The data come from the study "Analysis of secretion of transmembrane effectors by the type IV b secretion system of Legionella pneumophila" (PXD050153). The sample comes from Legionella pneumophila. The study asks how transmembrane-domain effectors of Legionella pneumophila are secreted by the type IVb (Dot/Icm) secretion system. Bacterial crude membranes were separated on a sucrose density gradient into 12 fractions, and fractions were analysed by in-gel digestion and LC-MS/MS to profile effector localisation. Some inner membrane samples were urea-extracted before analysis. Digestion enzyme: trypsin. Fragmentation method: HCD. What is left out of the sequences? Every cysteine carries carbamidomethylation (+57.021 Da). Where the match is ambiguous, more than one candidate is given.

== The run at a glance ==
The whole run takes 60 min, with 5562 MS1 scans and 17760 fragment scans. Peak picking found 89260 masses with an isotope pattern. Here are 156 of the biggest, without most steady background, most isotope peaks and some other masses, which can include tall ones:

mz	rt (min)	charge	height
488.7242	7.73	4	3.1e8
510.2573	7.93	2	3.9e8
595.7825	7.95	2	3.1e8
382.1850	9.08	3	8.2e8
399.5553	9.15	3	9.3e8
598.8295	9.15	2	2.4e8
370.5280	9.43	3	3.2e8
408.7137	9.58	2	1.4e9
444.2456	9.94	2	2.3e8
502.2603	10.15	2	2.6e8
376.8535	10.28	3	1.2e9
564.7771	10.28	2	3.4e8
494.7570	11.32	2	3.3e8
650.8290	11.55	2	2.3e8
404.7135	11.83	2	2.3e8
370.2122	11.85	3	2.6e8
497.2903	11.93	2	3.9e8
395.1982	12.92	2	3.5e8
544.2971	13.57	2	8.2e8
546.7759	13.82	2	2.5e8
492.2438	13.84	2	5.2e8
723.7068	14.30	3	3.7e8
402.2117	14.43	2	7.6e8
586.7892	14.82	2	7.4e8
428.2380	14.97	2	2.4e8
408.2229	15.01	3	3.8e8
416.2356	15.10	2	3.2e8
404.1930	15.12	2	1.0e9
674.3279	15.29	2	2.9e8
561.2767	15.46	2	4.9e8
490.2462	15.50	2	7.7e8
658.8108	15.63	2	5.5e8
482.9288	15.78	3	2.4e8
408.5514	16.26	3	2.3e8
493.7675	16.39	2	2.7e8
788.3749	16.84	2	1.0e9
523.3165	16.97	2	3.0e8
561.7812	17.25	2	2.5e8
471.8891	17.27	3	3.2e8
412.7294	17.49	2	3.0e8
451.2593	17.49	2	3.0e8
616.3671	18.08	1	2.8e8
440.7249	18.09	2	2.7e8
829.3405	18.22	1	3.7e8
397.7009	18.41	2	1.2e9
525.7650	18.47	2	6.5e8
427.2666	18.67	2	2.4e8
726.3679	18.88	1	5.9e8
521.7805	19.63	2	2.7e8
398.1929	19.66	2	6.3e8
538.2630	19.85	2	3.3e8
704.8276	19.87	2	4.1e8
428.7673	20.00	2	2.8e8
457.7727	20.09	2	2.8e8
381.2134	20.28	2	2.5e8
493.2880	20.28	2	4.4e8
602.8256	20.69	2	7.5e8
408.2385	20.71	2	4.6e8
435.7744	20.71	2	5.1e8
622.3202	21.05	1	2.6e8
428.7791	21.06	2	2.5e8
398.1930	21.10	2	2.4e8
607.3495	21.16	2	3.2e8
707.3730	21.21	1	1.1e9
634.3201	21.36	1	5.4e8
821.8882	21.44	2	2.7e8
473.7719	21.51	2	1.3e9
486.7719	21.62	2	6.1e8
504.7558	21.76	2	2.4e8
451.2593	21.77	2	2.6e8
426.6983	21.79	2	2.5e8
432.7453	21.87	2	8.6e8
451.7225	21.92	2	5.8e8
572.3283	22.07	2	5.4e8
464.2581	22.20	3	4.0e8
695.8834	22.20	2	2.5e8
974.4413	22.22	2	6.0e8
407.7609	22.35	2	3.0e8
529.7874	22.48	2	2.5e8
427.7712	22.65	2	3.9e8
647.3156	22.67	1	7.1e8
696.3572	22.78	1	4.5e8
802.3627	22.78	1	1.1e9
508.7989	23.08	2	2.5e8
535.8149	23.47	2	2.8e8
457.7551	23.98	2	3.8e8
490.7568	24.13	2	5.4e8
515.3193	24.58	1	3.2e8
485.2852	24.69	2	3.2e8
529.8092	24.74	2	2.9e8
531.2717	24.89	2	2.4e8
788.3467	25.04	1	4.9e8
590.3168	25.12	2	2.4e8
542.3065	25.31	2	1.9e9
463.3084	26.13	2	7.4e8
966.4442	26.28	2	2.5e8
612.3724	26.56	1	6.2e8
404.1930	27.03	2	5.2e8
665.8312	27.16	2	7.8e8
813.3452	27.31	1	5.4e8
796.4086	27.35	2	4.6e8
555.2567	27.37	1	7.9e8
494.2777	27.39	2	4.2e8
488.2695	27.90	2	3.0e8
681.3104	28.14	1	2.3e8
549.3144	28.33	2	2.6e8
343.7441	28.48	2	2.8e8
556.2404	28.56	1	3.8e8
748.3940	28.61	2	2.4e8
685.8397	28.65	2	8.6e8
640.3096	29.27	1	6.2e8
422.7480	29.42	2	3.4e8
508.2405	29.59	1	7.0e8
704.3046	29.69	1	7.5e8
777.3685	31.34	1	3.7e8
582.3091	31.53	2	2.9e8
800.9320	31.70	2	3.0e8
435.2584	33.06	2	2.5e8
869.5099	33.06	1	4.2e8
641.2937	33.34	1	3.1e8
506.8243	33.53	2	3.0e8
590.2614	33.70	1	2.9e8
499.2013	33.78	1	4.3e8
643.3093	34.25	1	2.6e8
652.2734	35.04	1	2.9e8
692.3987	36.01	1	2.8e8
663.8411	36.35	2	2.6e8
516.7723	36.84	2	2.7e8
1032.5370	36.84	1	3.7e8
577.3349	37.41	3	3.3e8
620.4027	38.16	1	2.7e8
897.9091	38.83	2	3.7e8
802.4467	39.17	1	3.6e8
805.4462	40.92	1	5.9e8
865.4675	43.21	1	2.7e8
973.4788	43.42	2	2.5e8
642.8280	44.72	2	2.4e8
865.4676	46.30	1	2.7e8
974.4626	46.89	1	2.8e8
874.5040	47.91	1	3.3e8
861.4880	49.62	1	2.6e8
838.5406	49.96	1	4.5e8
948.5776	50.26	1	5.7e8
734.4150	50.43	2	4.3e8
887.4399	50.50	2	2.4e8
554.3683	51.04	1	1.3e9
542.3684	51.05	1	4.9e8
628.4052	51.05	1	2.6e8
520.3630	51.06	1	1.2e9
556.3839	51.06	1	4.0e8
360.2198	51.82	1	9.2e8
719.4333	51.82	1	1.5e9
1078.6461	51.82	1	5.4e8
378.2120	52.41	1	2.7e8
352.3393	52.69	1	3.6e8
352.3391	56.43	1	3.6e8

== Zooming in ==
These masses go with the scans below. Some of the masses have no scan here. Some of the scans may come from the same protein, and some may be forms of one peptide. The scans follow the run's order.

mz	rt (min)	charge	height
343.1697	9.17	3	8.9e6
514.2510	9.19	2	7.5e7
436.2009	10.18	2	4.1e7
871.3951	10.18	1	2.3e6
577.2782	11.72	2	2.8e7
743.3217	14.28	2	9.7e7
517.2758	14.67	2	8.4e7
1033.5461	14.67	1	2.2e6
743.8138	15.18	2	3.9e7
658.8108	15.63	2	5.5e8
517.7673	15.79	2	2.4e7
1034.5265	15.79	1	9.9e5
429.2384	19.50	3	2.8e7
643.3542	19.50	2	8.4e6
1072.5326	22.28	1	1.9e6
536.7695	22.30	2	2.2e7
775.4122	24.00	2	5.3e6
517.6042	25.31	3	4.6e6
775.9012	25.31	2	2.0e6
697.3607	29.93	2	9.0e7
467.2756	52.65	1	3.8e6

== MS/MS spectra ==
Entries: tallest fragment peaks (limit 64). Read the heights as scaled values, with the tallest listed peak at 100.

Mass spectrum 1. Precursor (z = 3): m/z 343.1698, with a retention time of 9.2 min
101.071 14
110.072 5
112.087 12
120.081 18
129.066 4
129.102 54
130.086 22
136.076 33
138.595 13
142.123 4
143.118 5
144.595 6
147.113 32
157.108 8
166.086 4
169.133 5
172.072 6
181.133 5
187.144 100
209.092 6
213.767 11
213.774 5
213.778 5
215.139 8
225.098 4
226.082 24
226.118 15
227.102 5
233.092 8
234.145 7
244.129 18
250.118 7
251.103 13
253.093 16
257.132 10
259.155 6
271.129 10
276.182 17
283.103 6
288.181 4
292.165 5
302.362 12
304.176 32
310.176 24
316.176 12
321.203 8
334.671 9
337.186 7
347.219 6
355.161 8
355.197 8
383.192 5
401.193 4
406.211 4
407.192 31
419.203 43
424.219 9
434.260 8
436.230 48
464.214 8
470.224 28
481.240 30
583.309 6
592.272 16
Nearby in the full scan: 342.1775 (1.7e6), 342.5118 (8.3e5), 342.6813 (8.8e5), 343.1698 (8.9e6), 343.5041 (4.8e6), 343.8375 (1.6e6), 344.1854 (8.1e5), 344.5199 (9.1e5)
Proposed sequence: RFDQGNYK - 99%
From: Opacity protein-like surface antigen (JBJ86_09400, A0A378K2V1)
What each peak is: {"129.102": "y1-H2O", "419.203": "b3", "136.076": "immonium Y", "304.176": "b2", "147.113": "y1", "407.192": "y3-NH3", "481.240": "y4", "310.176": "y2", "130.086": "y1-NH3", "120.081": "immonium F", "276.182": "a2", "592.272": "y5-NH3", "101.071": "immonium Q", "112.087": "immonium R-NH3", "424.219": "y3", "464.214": "y4-NH3", "292.165": "y2-H2O", "401.193": "b3-H2O", "406.211": "y3-H2O"}

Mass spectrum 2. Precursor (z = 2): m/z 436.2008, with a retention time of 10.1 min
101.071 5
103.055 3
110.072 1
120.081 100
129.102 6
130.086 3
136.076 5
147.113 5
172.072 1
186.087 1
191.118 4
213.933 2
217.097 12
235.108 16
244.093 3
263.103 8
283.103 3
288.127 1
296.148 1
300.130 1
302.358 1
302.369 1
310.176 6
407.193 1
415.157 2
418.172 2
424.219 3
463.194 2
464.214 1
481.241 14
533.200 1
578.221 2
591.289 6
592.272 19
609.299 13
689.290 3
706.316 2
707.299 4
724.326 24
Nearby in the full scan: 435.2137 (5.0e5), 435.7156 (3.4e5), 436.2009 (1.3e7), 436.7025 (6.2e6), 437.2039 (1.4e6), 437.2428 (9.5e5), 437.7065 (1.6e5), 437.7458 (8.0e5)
Relative to scan 1, the neutral mass is about 156.10 Da lighter. Shared peaks include that scan's y1, y2, y3 and y4. Shifted by that mass: that scan's b3 to 263.103 (b2 here).
Proposed sequence: FDQGNYK - 99%
From: Opacity protein-like surface antigen (JBJ86_09400, A0A378K2V1)
What each peak is: {"120.081": "immonium F", "724.326": "y6", "592.272": "y5-NH3", "235.108": "a2", "481.241": "y4", "609.299": "y5", "263.103": "b2", "310.176": "y2", "129.102": "y1-H2O", "101.071": "immonium Q", "147.113": "y1", "136.076": "immonium Y", "707.299": "y6-NH3", "130.086": "y1-NH3", "424.219": "y3", "244.093": "internal DQ", "463.194": "internal QGNY", "415.157": "internal DQGN", "706.316": "y6-H2O", "172.072": "internal GN", "300.130": "internal QGN", "407.193": "y3-NH3", "464.214": "y4-NH3", "186.087": "internal QG"}

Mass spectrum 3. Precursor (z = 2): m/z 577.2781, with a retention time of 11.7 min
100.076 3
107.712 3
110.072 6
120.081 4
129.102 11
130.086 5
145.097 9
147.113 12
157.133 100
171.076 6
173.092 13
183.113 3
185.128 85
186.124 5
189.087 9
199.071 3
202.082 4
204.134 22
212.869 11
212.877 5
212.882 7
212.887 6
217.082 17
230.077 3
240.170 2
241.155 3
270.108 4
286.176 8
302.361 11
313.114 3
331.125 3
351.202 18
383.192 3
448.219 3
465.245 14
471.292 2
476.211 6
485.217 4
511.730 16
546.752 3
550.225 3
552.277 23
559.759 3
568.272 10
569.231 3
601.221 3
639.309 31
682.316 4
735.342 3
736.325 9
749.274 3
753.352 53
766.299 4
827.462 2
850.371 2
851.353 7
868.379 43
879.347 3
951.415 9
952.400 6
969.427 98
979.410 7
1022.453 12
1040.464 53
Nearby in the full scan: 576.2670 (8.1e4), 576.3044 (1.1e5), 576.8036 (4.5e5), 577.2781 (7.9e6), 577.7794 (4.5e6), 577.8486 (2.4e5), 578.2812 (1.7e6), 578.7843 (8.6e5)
Proposed sequence: IATDNSSNFGK - 50%; or LATDNSSNFGK - 50%
Leucine and isoleucine cannot be told apart here.
From: Opacity protein-like surface antigen (JBJ86_09400, A0A378K2V1)
What each peak is (best match): {"157.133": "a2", "969.427": "y9", "185.128": "b2", "1040.464": "y10", "753.352": "y7", "868.379": "y8", "639.309": "y6", "552.277": "y5", "204.134": "y2", "351.202": "y3", "217.082": "internal TD", "511.730": "y10-H2O 2+", "465.245": "y4", "173.092": "internal AT", "1022.453": "y10-H2O", "147.113": "y1", "129.102": "y1-H2O", "568.272": "precursor-H2O 2+", "189.087": "internal TD-CO", "145.097": "internal AT-CO", "951.415": "y9-H2O", "736.325": "y7-NH3", "286.176": "b3", "851.353": "y8-NH3", "952.400": "y9-NH3", "476.211": "y9-H2O 2+", "186.124": "y2-H2O", "130.086": "y1-NH3", "485.217": "y9 2+", "120.081": "immonium F", "202.082": "internal NS", "331.125": "internal TDN", "199.071": "internal TD-H2O", "735.342": "y7-H2O", "313.114": "internal TDN-H2O", "230.077": "internal DN", "383.192": "b4-H2O", "448.219": "y4-NH3", "850.371": "y8-H2O"}

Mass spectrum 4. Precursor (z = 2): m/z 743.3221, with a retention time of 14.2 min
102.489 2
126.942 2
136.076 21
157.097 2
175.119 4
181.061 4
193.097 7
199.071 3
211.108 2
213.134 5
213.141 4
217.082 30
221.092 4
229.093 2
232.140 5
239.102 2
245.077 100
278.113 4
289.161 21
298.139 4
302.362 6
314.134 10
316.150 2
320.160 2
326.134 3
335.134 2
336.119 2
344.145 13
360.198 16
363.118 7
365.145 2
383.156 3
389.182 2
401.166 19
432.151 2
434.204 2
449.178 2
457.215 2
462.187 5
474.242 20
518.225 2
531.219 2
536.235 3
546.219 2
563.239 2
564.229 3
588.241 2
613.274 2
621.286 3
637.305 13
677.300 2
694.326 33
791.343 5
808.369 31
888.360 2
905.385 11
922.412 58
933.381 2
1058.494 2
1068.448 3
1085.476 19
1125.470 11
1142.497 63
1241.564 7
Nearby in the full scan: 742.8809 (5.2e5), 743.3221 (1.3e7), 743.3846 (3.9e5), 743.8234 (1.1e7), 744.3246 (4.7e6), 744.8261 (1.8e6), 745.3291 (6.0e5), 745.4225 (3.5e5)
Proposed sequence: DEVGYNNGYNAGGR - 99%
From: Opacity protein-like surface antigen (JBJ86_09400, A0A378K2V1)
What each peak is: {"245.077": "b2", "1142.497": "y11", "922.412": "y9", "694.326": "y7", "808.369": "y8", "217.082": "a2", "289.161": "y3", "136.076": "immonium Y", "474.242": "y5", "1085.476": "y10", "401.166": "b4", "360.198": "y4", "637.305": "y6", "344.145": "b3", "905.385": "y9-NH3", "1125.470": "y11-NH3", "193.097": "internal GY-CO", "1241.564": "y12", "791.343": "y8-NH3", "232.140": "y2", "221.092": "internal GY", "278.113": "internal YN", "175.119": "y1", "1068.448": "y10-NH3", "383.156": "b4-H2O", "536.235": "a5", "326.134": "b3-H2O", "621.286": "y12 2+", "564.229": "b5", "563.239": "y11-NH3 2+", "434.204": "internal VGYN", "157.097": "internal VG", "677.300": "y7-NH3", "335.134": "internal GYN", "457.215": "y5-NH3", "229.093": "internal NN", "316.150": "a3", "546.219": "b5-H2O", "320.160": "internal VGY", "449.178": "internal GYNN"}

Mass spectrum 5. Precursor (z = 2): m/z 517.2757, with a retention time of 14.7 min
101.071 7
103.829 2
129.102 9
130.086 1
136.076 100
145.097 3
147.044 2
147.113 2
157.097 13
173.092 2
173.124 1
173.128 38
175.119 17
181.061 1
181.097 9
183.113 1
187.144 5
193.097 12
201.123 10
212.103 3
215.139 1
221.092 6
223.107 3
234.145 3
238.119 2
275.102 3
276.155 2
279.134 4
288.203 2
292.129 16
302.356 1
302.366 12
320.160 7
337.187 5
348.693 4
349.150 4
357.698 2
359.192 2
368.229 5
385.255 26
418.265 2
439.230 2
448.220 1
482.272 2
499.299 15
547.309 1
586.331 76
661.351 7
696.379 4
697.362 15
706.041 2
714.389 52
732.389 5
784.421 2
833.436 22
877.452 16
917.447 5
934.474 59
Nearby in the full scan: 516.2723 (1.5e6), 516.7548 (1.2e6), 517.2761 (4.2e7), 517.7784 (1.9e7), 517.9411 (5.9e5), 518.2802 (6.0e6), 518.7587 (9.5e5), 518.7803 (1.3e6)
Proposed sequence: VGYQSNPIR - 99%
From: Opacity protein-like surface antigen (JBJ86_09400, A0A378K2V1)
What each peak is: {"136.076": "immonium Y", "586.331": "y5", "934.474": "y8", "714.389": "y6", "385.255": "y3", "175.119": "y1", "877.452": "y7", "292.129": "internal YQ", "499.299": "y4", "697.362": "y6-NH3", "157.097": "b2", "193.097": "internal GY-CO", "129.102": "a2", "101.071": "immonium Q", "320.160": "b3", "221.092": "internal GY", "917.447": "y8-NH3", "368.229": "y3-NH3", "348.693": "y6-H2O 2+", "696.379": "y6-H2O", "349.150": "internal GYQ", "212.103": "internal NP", "288.203": "y2", "482.272": "y4-NH3", "439.230": "y7 2+", "357.698": "y6 2+", "448.220": "b4"}

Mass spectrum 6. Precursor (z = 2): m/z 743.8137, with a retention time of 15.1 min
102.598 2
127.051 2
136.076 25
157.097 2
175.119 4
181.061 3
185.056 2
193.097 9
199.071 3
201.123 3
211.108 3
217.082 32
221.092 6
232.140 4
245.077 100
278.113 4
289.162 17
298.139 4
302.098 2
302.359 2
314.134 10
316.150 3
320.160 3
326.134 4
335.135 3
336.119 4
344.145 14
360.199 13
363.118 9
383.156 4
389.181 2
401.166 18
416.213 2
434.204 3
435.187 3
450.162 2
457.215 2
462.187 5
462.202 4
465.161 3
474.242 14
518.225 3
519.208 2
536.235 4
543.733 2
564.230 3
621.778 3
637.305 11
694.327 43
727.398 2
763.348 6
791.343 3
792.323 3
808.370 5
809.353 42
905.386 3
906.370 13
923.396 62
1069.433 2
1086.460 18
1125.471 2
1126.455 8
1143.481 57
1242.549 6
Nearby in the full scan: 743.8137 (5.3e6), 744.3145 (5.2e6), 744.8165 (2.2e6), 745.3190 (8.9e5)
Relative to scan 4, the neutral mass is about 0.98 Da heavier. Recurring here: that scan's b5, y1, y2, y3, y4, y5, y6 and y7. Moved by the same mass: that scan's y8 to 809.353, y9 to 923.396, y10 to 1086.460, y11 to 1143.481, y12 to 1242.549.
Proposed sequence: DEVGYNN[+0.9840]GYNAGGR - 99%
From: Opacity protein-like surface antigen (JBJ86_09400, A0A378K2V1)
What each peak is: {"245.077": "b2", "923.396": "y9", "1143.481": "y11", "694.327": "y7", "809.353": "y8", "217.082": "a2", "136.076": "immonium Y", "401.166": "b4", "1086.460": "y10", "289.162": "y3", "474.242": "y5", "344.145": "b3", "360.199": "y4", "906.370": "y9-NH3", "637.305": "y6", "193.097": "internal GY-CO", "1126.455": "y11-NH3", "221.092": "internal GY", "1242.549": "y12", "175.119": "y1", "462.202": "y9 2+", "326.134": "b3-H2O", "278.113": "internal YN", "232.140": "y2", "336.119": "internal N[+0.9840]GY", "536.235": "a5", "383.156": "b4-H2O", "564.230": "b5", "316.150": "a3", "320.160": "internal VGY", "434.204": "internal VGYN", "335.135": "internal GYN", "621.778": "y12 2+", "792.323": "y8-NH3", "1069.433": "y10-NH3", "543.733": "y10 2+", "157.097": "internal VG", "450.162": "internal GYNN[+0.9840]", "457.215": "y5-NH3"}

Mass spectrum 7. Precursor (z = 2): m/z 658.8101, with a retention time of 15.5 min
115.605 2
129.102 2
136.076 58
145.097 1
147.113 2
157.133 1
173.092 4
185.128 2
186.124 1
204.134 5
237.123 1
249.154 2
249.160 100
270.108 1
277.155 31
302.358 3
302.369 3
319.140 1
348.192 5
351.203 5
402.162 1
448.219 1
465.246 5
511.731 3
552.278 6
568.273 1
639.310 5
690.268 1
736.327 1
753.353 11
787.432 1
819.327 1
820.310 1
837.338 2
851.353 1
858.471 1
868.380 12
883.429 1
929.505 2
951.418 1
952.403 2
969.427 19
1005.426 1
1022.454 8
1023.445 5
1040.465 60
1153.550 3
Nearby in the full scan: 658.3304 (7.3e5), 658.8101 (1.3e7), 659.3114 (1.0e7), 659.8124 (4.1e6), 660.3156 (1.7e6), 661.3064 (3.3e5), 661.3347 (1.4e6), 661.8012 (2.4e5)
Proposed sequence: YIATDNSSNFGK - 50%; or YLATDNSSNFGK - 50%
Leucine and isoleucine cannot be told apart here.
From: Opacity protein-like surface antigen (JBJ86_09400, A0A378K2V1)
What each peak is (best match): {"249.160": "a2", "1040.465": "y10", "136.076": "immonium Y", "277.155": "b2", "969.427": "y9", "868.380": "y8", "753.353": "y7", "1022.454": "y10-H2O", "552.278": "y5", "639.310": "y6", "204.134": "y2", "348.192": "b3", "351.203": "y3", "465.246": "y4", "1023.445": "y10-NH3", "173.092": "internal AT", "511.731": "y10-H2O 2+", "1153.550": "y11", "129.102": "y1-H2O", "147.113": "y1", "185.128": "internal IA", "952.403": "y9-NH3", "145.097": "internal AT-CO", "736.327": "y7-NH3", "851.353": "y8-NH3", "448.219": "y4-NH3", "319.140": "internal NFG", "951.418": "y9-H2O", "157.133": "internal IA-CO", "402.162": "internal ATDN", "568.273": "y11-H2O 2+", "186.124": "y2-H2O"}

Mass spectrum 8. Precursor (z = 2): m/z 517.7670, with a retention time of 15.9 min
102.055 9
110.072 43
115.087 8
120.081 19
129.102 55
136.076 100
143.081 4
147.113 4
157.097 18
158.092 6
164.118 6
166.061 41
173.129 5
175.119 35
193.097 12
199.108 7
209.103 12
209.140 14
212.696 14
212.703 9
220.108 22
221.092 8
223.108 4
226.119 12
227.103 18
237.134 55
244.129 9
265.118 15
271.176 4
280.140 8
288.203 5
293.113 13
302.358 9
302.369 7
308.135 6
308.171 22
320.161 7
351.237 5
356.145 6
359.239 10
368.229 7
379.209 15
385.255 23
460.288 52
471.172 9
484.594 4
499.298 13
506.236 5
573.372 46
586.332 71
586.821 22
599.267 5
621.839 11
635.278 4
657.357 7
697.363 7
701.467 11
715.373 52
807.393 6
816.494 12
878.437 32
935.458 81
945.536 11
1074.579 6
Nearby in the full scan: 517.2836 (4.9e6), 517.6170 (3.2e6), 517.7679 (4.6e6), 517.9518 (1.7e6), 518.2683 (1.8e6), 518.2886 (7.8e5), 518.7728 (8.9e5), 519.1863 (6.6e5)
Compared with scan 5, the neutral mass is about 0.98 Da heavier. The peaks in common include that scan's b2, b3, y1, y2, y3, y4 and y5. Shifted by that mass: that scan's y6 to 715.373, y7 to 878.437, y8 to 935.458.
Proposed sequence: VGYQ[+0.9840]SNPIR - 99%
From: Opacity protein-like surface antigen (JBJ86_09400, A0A378K2V1)
What each peak is: {"136.076": "immonium Y", "935.458": "y8", "586.332": "y5", "129.102": "a2", "715.373": "y6", "175.119": "y1", "878.437": "y7", "385.255": "y3", "157.097": "b2", "265.118": "internal YQ[+0.9840]-CO", "499.298": "y4", "293.113": "internal YQ[+0.9840]", "193.097": "internal GY-CO", "221.092": "internal GY", "368.229": "y3-NH3", "697.363": "y6-H2O", "320.161": "b3", "158.092": "y1-NH3", "288.203": "y2", "271.176": "y2-NH3"}

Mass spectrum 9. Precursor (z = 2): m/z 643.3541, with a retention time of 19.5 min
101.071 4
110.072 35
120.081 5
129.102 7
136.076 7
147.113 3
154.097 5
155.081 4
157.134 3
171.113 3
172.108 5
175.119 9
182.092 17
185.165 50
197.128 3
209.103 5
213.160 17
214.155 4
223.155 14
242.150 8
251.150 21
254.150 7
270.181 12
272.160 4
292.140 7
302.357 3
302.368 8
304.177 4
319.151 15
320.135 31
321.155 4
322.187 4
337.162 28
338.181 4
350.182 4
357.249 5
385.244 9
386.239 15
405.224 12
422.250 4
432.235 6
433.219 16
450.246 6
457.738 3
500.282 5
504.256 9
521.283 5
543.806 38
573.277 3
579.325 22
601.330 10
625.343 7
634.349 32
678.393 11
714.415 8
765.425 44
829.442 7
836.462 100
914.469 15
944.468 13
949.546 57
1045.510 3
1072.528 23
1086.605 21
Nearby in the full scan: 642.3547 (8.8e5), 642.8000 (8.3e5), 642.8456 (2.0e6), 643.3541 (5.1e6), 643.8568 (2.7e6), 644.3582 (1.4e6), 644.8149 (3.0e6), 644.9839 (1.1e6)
Proposed sequence: QAHLASVGAIYR - 99%
From: Opacity protein-like surface antigen (JBJ86_09400, A0A378K2V1)
What each peak is: {"836.462": "y8", "949.546": "y9", "765.425": "y7", "543.806": "y10 2+", "110.072": "immonium H", "634.349": "precursor-H2O 2+", "320.135": "b3-NH3", "337.162": "b3", "579.325": "y5", "1086.605": "y10", "251.150": "internal HL", "182.092": "b2-H2O", "433.219": "b4-NH3", "319.151": "b3-H2O", "223.155": "internal HL-CO", "678.393": "y6", "504.256": "b5-NH3", "175.119": "y1", "242.150": "internal GAI", "136.076": "immonium Y", "254.150": "internal LAS-H2O", "450.246": "b4", "432.235": "b4-H2O", "172.108": "a2", "209.103": "internal AH", "521.283": "b5", "422.250": "a4", "338.181": "y2", "272.160": "internal LAS", "322.187": "internal AHL", "101.071": "a1", "321.155": "y2-NH3"}

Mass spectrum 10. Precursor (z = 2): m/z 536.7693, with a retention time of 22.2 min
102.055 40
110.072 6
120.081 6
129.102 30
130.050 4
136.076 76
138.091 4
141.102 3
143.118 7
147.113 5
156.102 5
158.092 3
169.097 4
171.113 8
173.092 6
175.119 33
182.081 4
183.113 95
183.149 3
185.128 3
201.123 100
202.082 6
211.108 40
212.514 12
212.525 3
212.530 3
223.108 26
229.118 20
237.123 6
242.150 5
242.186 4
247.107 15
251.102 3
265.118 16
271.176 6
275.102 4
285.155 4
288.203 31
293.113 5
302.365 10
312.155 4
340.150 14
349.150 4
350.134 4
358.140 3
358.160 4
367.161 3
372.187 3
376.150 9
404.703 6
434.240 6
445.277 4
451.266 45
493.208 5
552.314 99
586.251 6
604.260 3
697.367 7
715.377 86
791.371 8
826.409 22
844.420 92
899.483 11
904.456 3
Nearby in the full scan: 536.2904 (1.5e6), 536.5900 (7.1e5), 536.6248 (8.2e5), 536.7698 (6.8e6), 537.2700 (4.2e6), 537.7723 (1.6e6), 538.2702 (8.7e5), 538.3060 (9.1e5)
Proposed sequence: EVEYTYLR - 99%
From: Opacity protein-like surface antigen (JBJ86_09400, A0A378K2V1)
What each peak is: {"201.123": "a2", "552.314": "y4", "844.420": "y6", "715.377": "y5", "136.076": "immonium Y", "451.266": "y3", "102.055": "a1", "211.108": "b2-H2O", "175.119": "y1", "288.203": "y2", "826.409": "y6-H2O", "229.118": "b2", "265.118": "internal YT", "247.107": "internal YT-H2O", "340.150": "b3-H2O", "697.367": "y5-H2O", "237.123": "internal YT-CO", "271.176": "y2-NH3", "434.240": "y3-NH3", "293.113": "internal EY", "275.102": "internal EY-H2O", "358.160": "b3", "604.260": "b5-H2O", "158.092": "y1-NH3"}

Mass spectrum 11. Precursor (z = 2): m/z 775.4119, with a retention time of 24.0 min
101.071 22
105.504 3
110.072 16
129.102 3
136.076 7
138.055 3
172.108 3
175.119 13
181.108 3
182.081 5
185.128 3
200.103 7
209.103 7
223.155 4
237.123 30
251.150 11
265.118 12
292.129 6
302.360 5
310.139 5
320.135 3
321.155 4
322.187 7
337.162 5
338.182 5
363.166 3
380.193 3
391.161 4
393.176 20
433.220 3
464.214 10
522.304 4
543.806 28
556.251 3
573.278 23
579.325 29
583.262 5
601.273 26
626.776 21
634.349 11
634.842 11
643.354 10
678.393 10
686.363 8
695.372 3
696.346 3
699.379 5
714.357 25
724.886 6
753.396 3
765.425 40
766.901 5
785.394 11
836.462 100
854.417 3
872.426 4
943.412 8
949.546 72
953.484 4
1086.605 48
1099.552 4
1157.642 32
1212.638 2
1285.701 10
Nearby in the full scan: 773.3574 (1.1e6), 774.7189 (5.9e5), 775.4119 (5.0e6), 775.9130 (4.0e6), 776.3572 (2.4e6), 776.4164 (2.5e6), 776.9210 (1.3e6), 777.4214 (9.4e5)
Compared with scan 9, this peptide measures about 264.12 Da heavier. Recurring here: scan 9's y2, y5, y6, y7, y8, y9, y10 and y10 2+. Moved by the same mass: that scan's b3 to 601.273 (b5 here), b4 to 714.357 (b6 here), b5 to 785.394 (b7 here).
Proposed sequence: TYQAHLASVGAIYR - 99%
From: Opacity protein-like surface antigen (JBJ86_09400, A0A378K2V1)
What each peak is: {"836.462": "y8", "949.546": "y9", "1086.605": "y10", "765.425": "y7", "1157.642": "y11", "237.123": "a2", "579.325": "y5", "543.806": "y10 2+", "601.273": "b5", "714.357": "b6", "573.278": "a5", "101.071": "immonium Q", "393.176": "b3", "110.072": "immonium H", "175.119": "y1", "265.118": "b2", "785.394": "b7", "251.150": "internal HL", "634.842": "y12-NH3 2+", "634.349": "y12-H2O 2+", "464.214": "b4", "1285.701": "y12", "678.393": "y6", "643.354": "y12 2+", "686.363": "a6", "136.076": "immonium Y", "209.103": "internal AH", "200.103": "internal QA", "322.187": "internal AHL", "292.129": "internal YQ", "724.886": "y13 2+", "338.182": "y2", "766.901": "precursor-NH3 2+", "337.162": "internal QAH", "583.262": "b5-H2O", "223.155": "internal HL-CO", "1099.552": "b11", "321.155": "y2-NH3", "522.304": "y4", "953.484": "b9-H2O", "872.426": "b8", "172.108": "internal QA-CO", "181.108": "internal AH-CO", "185.128": "internal LA", "696.346": "b6-H2O", "363.166": "internal YQA", "854.417": "b8-H2O", "1212.638": "b12"}

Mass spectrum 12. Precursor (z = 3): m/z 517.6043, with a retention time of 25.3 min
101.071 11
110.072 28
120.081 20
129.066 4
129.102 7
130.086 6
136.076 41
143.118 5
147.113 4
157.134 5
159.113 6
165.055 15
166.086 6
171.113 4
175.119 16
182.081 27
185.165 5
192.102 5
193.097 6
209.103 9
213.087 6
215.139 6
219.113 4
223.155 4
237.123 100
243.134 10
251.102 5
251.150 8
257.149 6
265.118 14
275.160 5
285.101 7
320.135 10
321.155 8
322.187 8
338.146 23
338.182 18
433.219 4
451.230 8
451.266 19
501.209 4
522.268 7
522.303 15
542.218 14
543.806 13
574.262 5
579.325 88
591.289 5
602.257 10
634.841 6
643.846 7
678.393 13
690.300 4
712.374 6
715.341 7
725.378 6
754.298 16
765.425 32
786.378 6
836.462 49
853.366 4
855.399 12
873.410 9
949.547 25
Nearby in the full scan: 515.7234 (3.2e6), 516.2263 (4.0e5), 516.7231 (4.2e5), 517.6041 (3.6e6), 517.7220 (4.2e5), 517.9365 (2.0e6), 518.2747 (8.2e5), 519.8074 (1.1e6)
Relative to scan 11, this peptide measures about 0.98 Da heavier. Shared peaks include that scan's y2, y4, y5, y6, y7, y8, y9 and y10 2+. Moved by the same mass, divided by the ion's charge: that scan's b5 to 602.257, b6 to 715.341, b7 to 786.378, b8 to 873.410, y12 2+ to 643.846.
Proposed sequence: TYQ[+0.9840]AHLASVGAIYR - 98%
From: Opacity protein-like surface antigen (JBJ86_09400, A0A378K2V1)
What each peak is: {"237.123": "a2", "579.325": "y5", "836.462": "y8", "136.076": "immonium Y", "765.425": "y7", "110.072": "immonium H", "949.547": "y9", "338.146": "internal Q[+0.9840]AH", "451.266": "y3", "338.182": "y2", "175.119": "y1", "522.303": "y4", "265.118": "b2", "678.393": "y6", "543.806": "y10 2+", "855.399": "b8-H2O", "101.071": "internal GA-CO", "602.257": "b5", "873.410": "b8", "209.103": "internal AH", "251.150": "internal HL", "451.230": "internal Q[+0.9840]AHL", "322.187": "internal AHL", "321.155": "y2-NH3", "715.341": "b6", "643.846": "y12 2+", "786.378": "b7", "634.841": "y12-H2O 2+", "725.378": "y13 2+", "574.262": "a5", "223.155": "internal HL-CO", "501.209": "internal YQ[+0.9840]AH", "129.066": "internal GA"}

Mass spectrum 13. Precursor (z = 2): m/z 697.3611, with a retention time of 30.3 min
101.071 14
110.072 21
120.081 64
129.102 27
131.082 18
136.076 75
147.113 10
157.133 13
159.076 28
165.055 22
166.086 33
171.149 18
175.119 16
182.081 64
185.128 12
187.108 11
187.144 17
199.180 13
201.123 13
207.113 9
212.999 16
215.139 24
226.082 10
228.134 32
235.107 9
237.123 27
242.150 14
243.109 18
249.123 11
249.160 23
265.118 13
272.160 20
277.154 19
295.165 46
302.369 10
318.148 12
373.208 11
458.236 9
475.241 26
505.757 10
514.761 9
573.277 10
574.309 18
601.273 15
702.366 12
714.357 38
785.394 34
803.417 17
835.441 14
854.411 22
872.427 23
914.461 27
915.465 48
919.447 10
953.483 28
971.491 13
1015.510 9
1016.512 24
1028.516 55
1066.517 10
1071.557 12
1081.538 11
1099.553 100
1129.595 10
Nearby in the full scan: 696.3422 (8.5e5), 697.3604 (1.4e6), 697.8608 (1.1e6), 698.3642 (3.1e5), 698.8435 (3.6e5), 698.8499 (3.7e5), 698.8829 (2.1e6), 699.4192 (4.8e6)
Compared with scan 11, this peptide measures about 156.10 Da lighter. The peaks in common include scan 11's b2, b5, b6, b7, b8 and b11. Moved by the same mass: scan 11's y2 to 182.081 (y1 here), y12 to 1129.595 (y11 here).
Proposed sequence: TYQAHLASVGAIY - 99%
From: Opacity protein-like surface antigen (JBJ86_09400, A0A378K2V1)
What each peak is: {"1099.553": "b11", "136.076": "immonium Y", "182.081": "y1", "1028.516": "b10", "295.165": "y2", "714.357": "b6", "785.394": "b7", "228.134": "internal VGA", "159.076": "internal AS", "953.483": "b9-H2O", "237.123": "a2", "872.427": "b8", "854.411": "b8-H2O", "110.072": "immonium H", "272.160": "internal LAS", "277.154": "y2-H2O", "131.082": "internal AS-CO", "601.273": "b5", "242.150": "internal GAI", "101.071": "immonium Q", "157.133": "internal LA-CO", "265.118": "b2", "971.491": "b9", "1071.557": "a11", "185.128": "internal LA", "1081.538": "b11-H2O", "187.108": "internal SV", "1129.595": "y11", "573.277": "a5", "505.757": "b10-H2O 2+", "514.761": "b10 2+"}

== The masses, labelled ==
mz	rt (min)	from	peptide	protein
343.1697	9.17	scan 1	RFDQGNYK	Opacity protein-like surface antigen (A0A378K2V1)
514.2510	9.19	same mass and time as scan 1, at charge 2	RFDQGNYK	Opacity protein-like surface antigen (A0A378K2V1)
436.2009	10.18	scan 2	FDQGNYK	Opacity protein-like surface antigen (A0A378K2V1)
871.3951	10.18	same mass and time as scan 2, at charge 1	FDQGNYK	Opacity protein-like surface antigen (A0A378K2V1)
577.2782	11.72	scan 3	IATDNSSNFGK (I or L uncertain)	Opacity protein-like surface antigen (A0A378K2V1)
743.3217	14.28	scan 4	DEVGYNNGYNAGGR	Opacity protein-like surface antigen (A0A378K2V1)
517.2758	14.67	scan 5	VGYQSNPIR	Opacity protein-like surface antigen (A0A378K2V1)
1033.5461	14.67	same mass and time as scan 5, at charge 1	VGYQSNPIR	Opacity protein-like surface antigen (A0A378K2V1)
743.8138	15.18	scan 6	DEVGYNN[+0.9840]GYNAGGR	Opacity protein-like surface antigen (A0A378K2V1)
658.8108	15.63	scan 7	YIATDNSSNFGK (I or L uncertain)	Opacity protein-like surface antigen (A0A378K2V1)
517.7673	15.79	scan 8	VGYQ[+0.9840]SNPIR	Opacity protein-like surface antigen (A0A378K2V1)
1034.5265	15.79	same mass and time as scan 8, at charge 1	VGYQ[+0.9840]SNPIR	Opacity protein-like surface antigen (A0A378K2V1)
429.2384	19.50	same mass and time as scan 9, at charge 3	QAHLASVGAIYR	Opacity protein-like surface antigen (A0A378K2V1)
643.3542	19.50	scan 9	QAHLASVGAIYR	Opacity protein-like surface antigen (A0A378K2V1)
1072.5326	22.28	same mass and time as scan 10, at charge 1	EVEYTYLR	Opacity protein-like surface antigen (A0A378K2V1)
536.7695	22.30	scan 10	EVEYTYLR	Opacity protein-like surface antigen (A0A378K2V1)
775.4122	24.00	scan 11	TYQAHLASVGAIYR	Opacity protein-like surface antigen (A0A378K2V1)
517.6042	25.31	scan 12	TYQ[+0.9840]AHLASVGAIYR	Opacity protein-like surface antigen (A0A378K2V1)
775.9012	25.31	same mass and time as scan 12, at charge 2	TYQ[+0.9840]AHLASVGAIYR	Opacity protein-like surface antigen (A0A378K2V1)
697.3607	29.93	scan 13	TYQAHLASVGAIY	Opacity protein-like surface antigen (A0A378K2V1)
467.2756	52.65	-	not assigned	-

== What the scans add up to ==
- Scans 1, 2, 3, 4, 5, 6, 7, 8, 9, 10, 11, 12 and 13: 10 peptides of Opacity protein-like surface antigen (JBJ86_09400, A0A378K2V1). These scans cover residues 50-72, 74-81 and 180-212 of its 212 residues.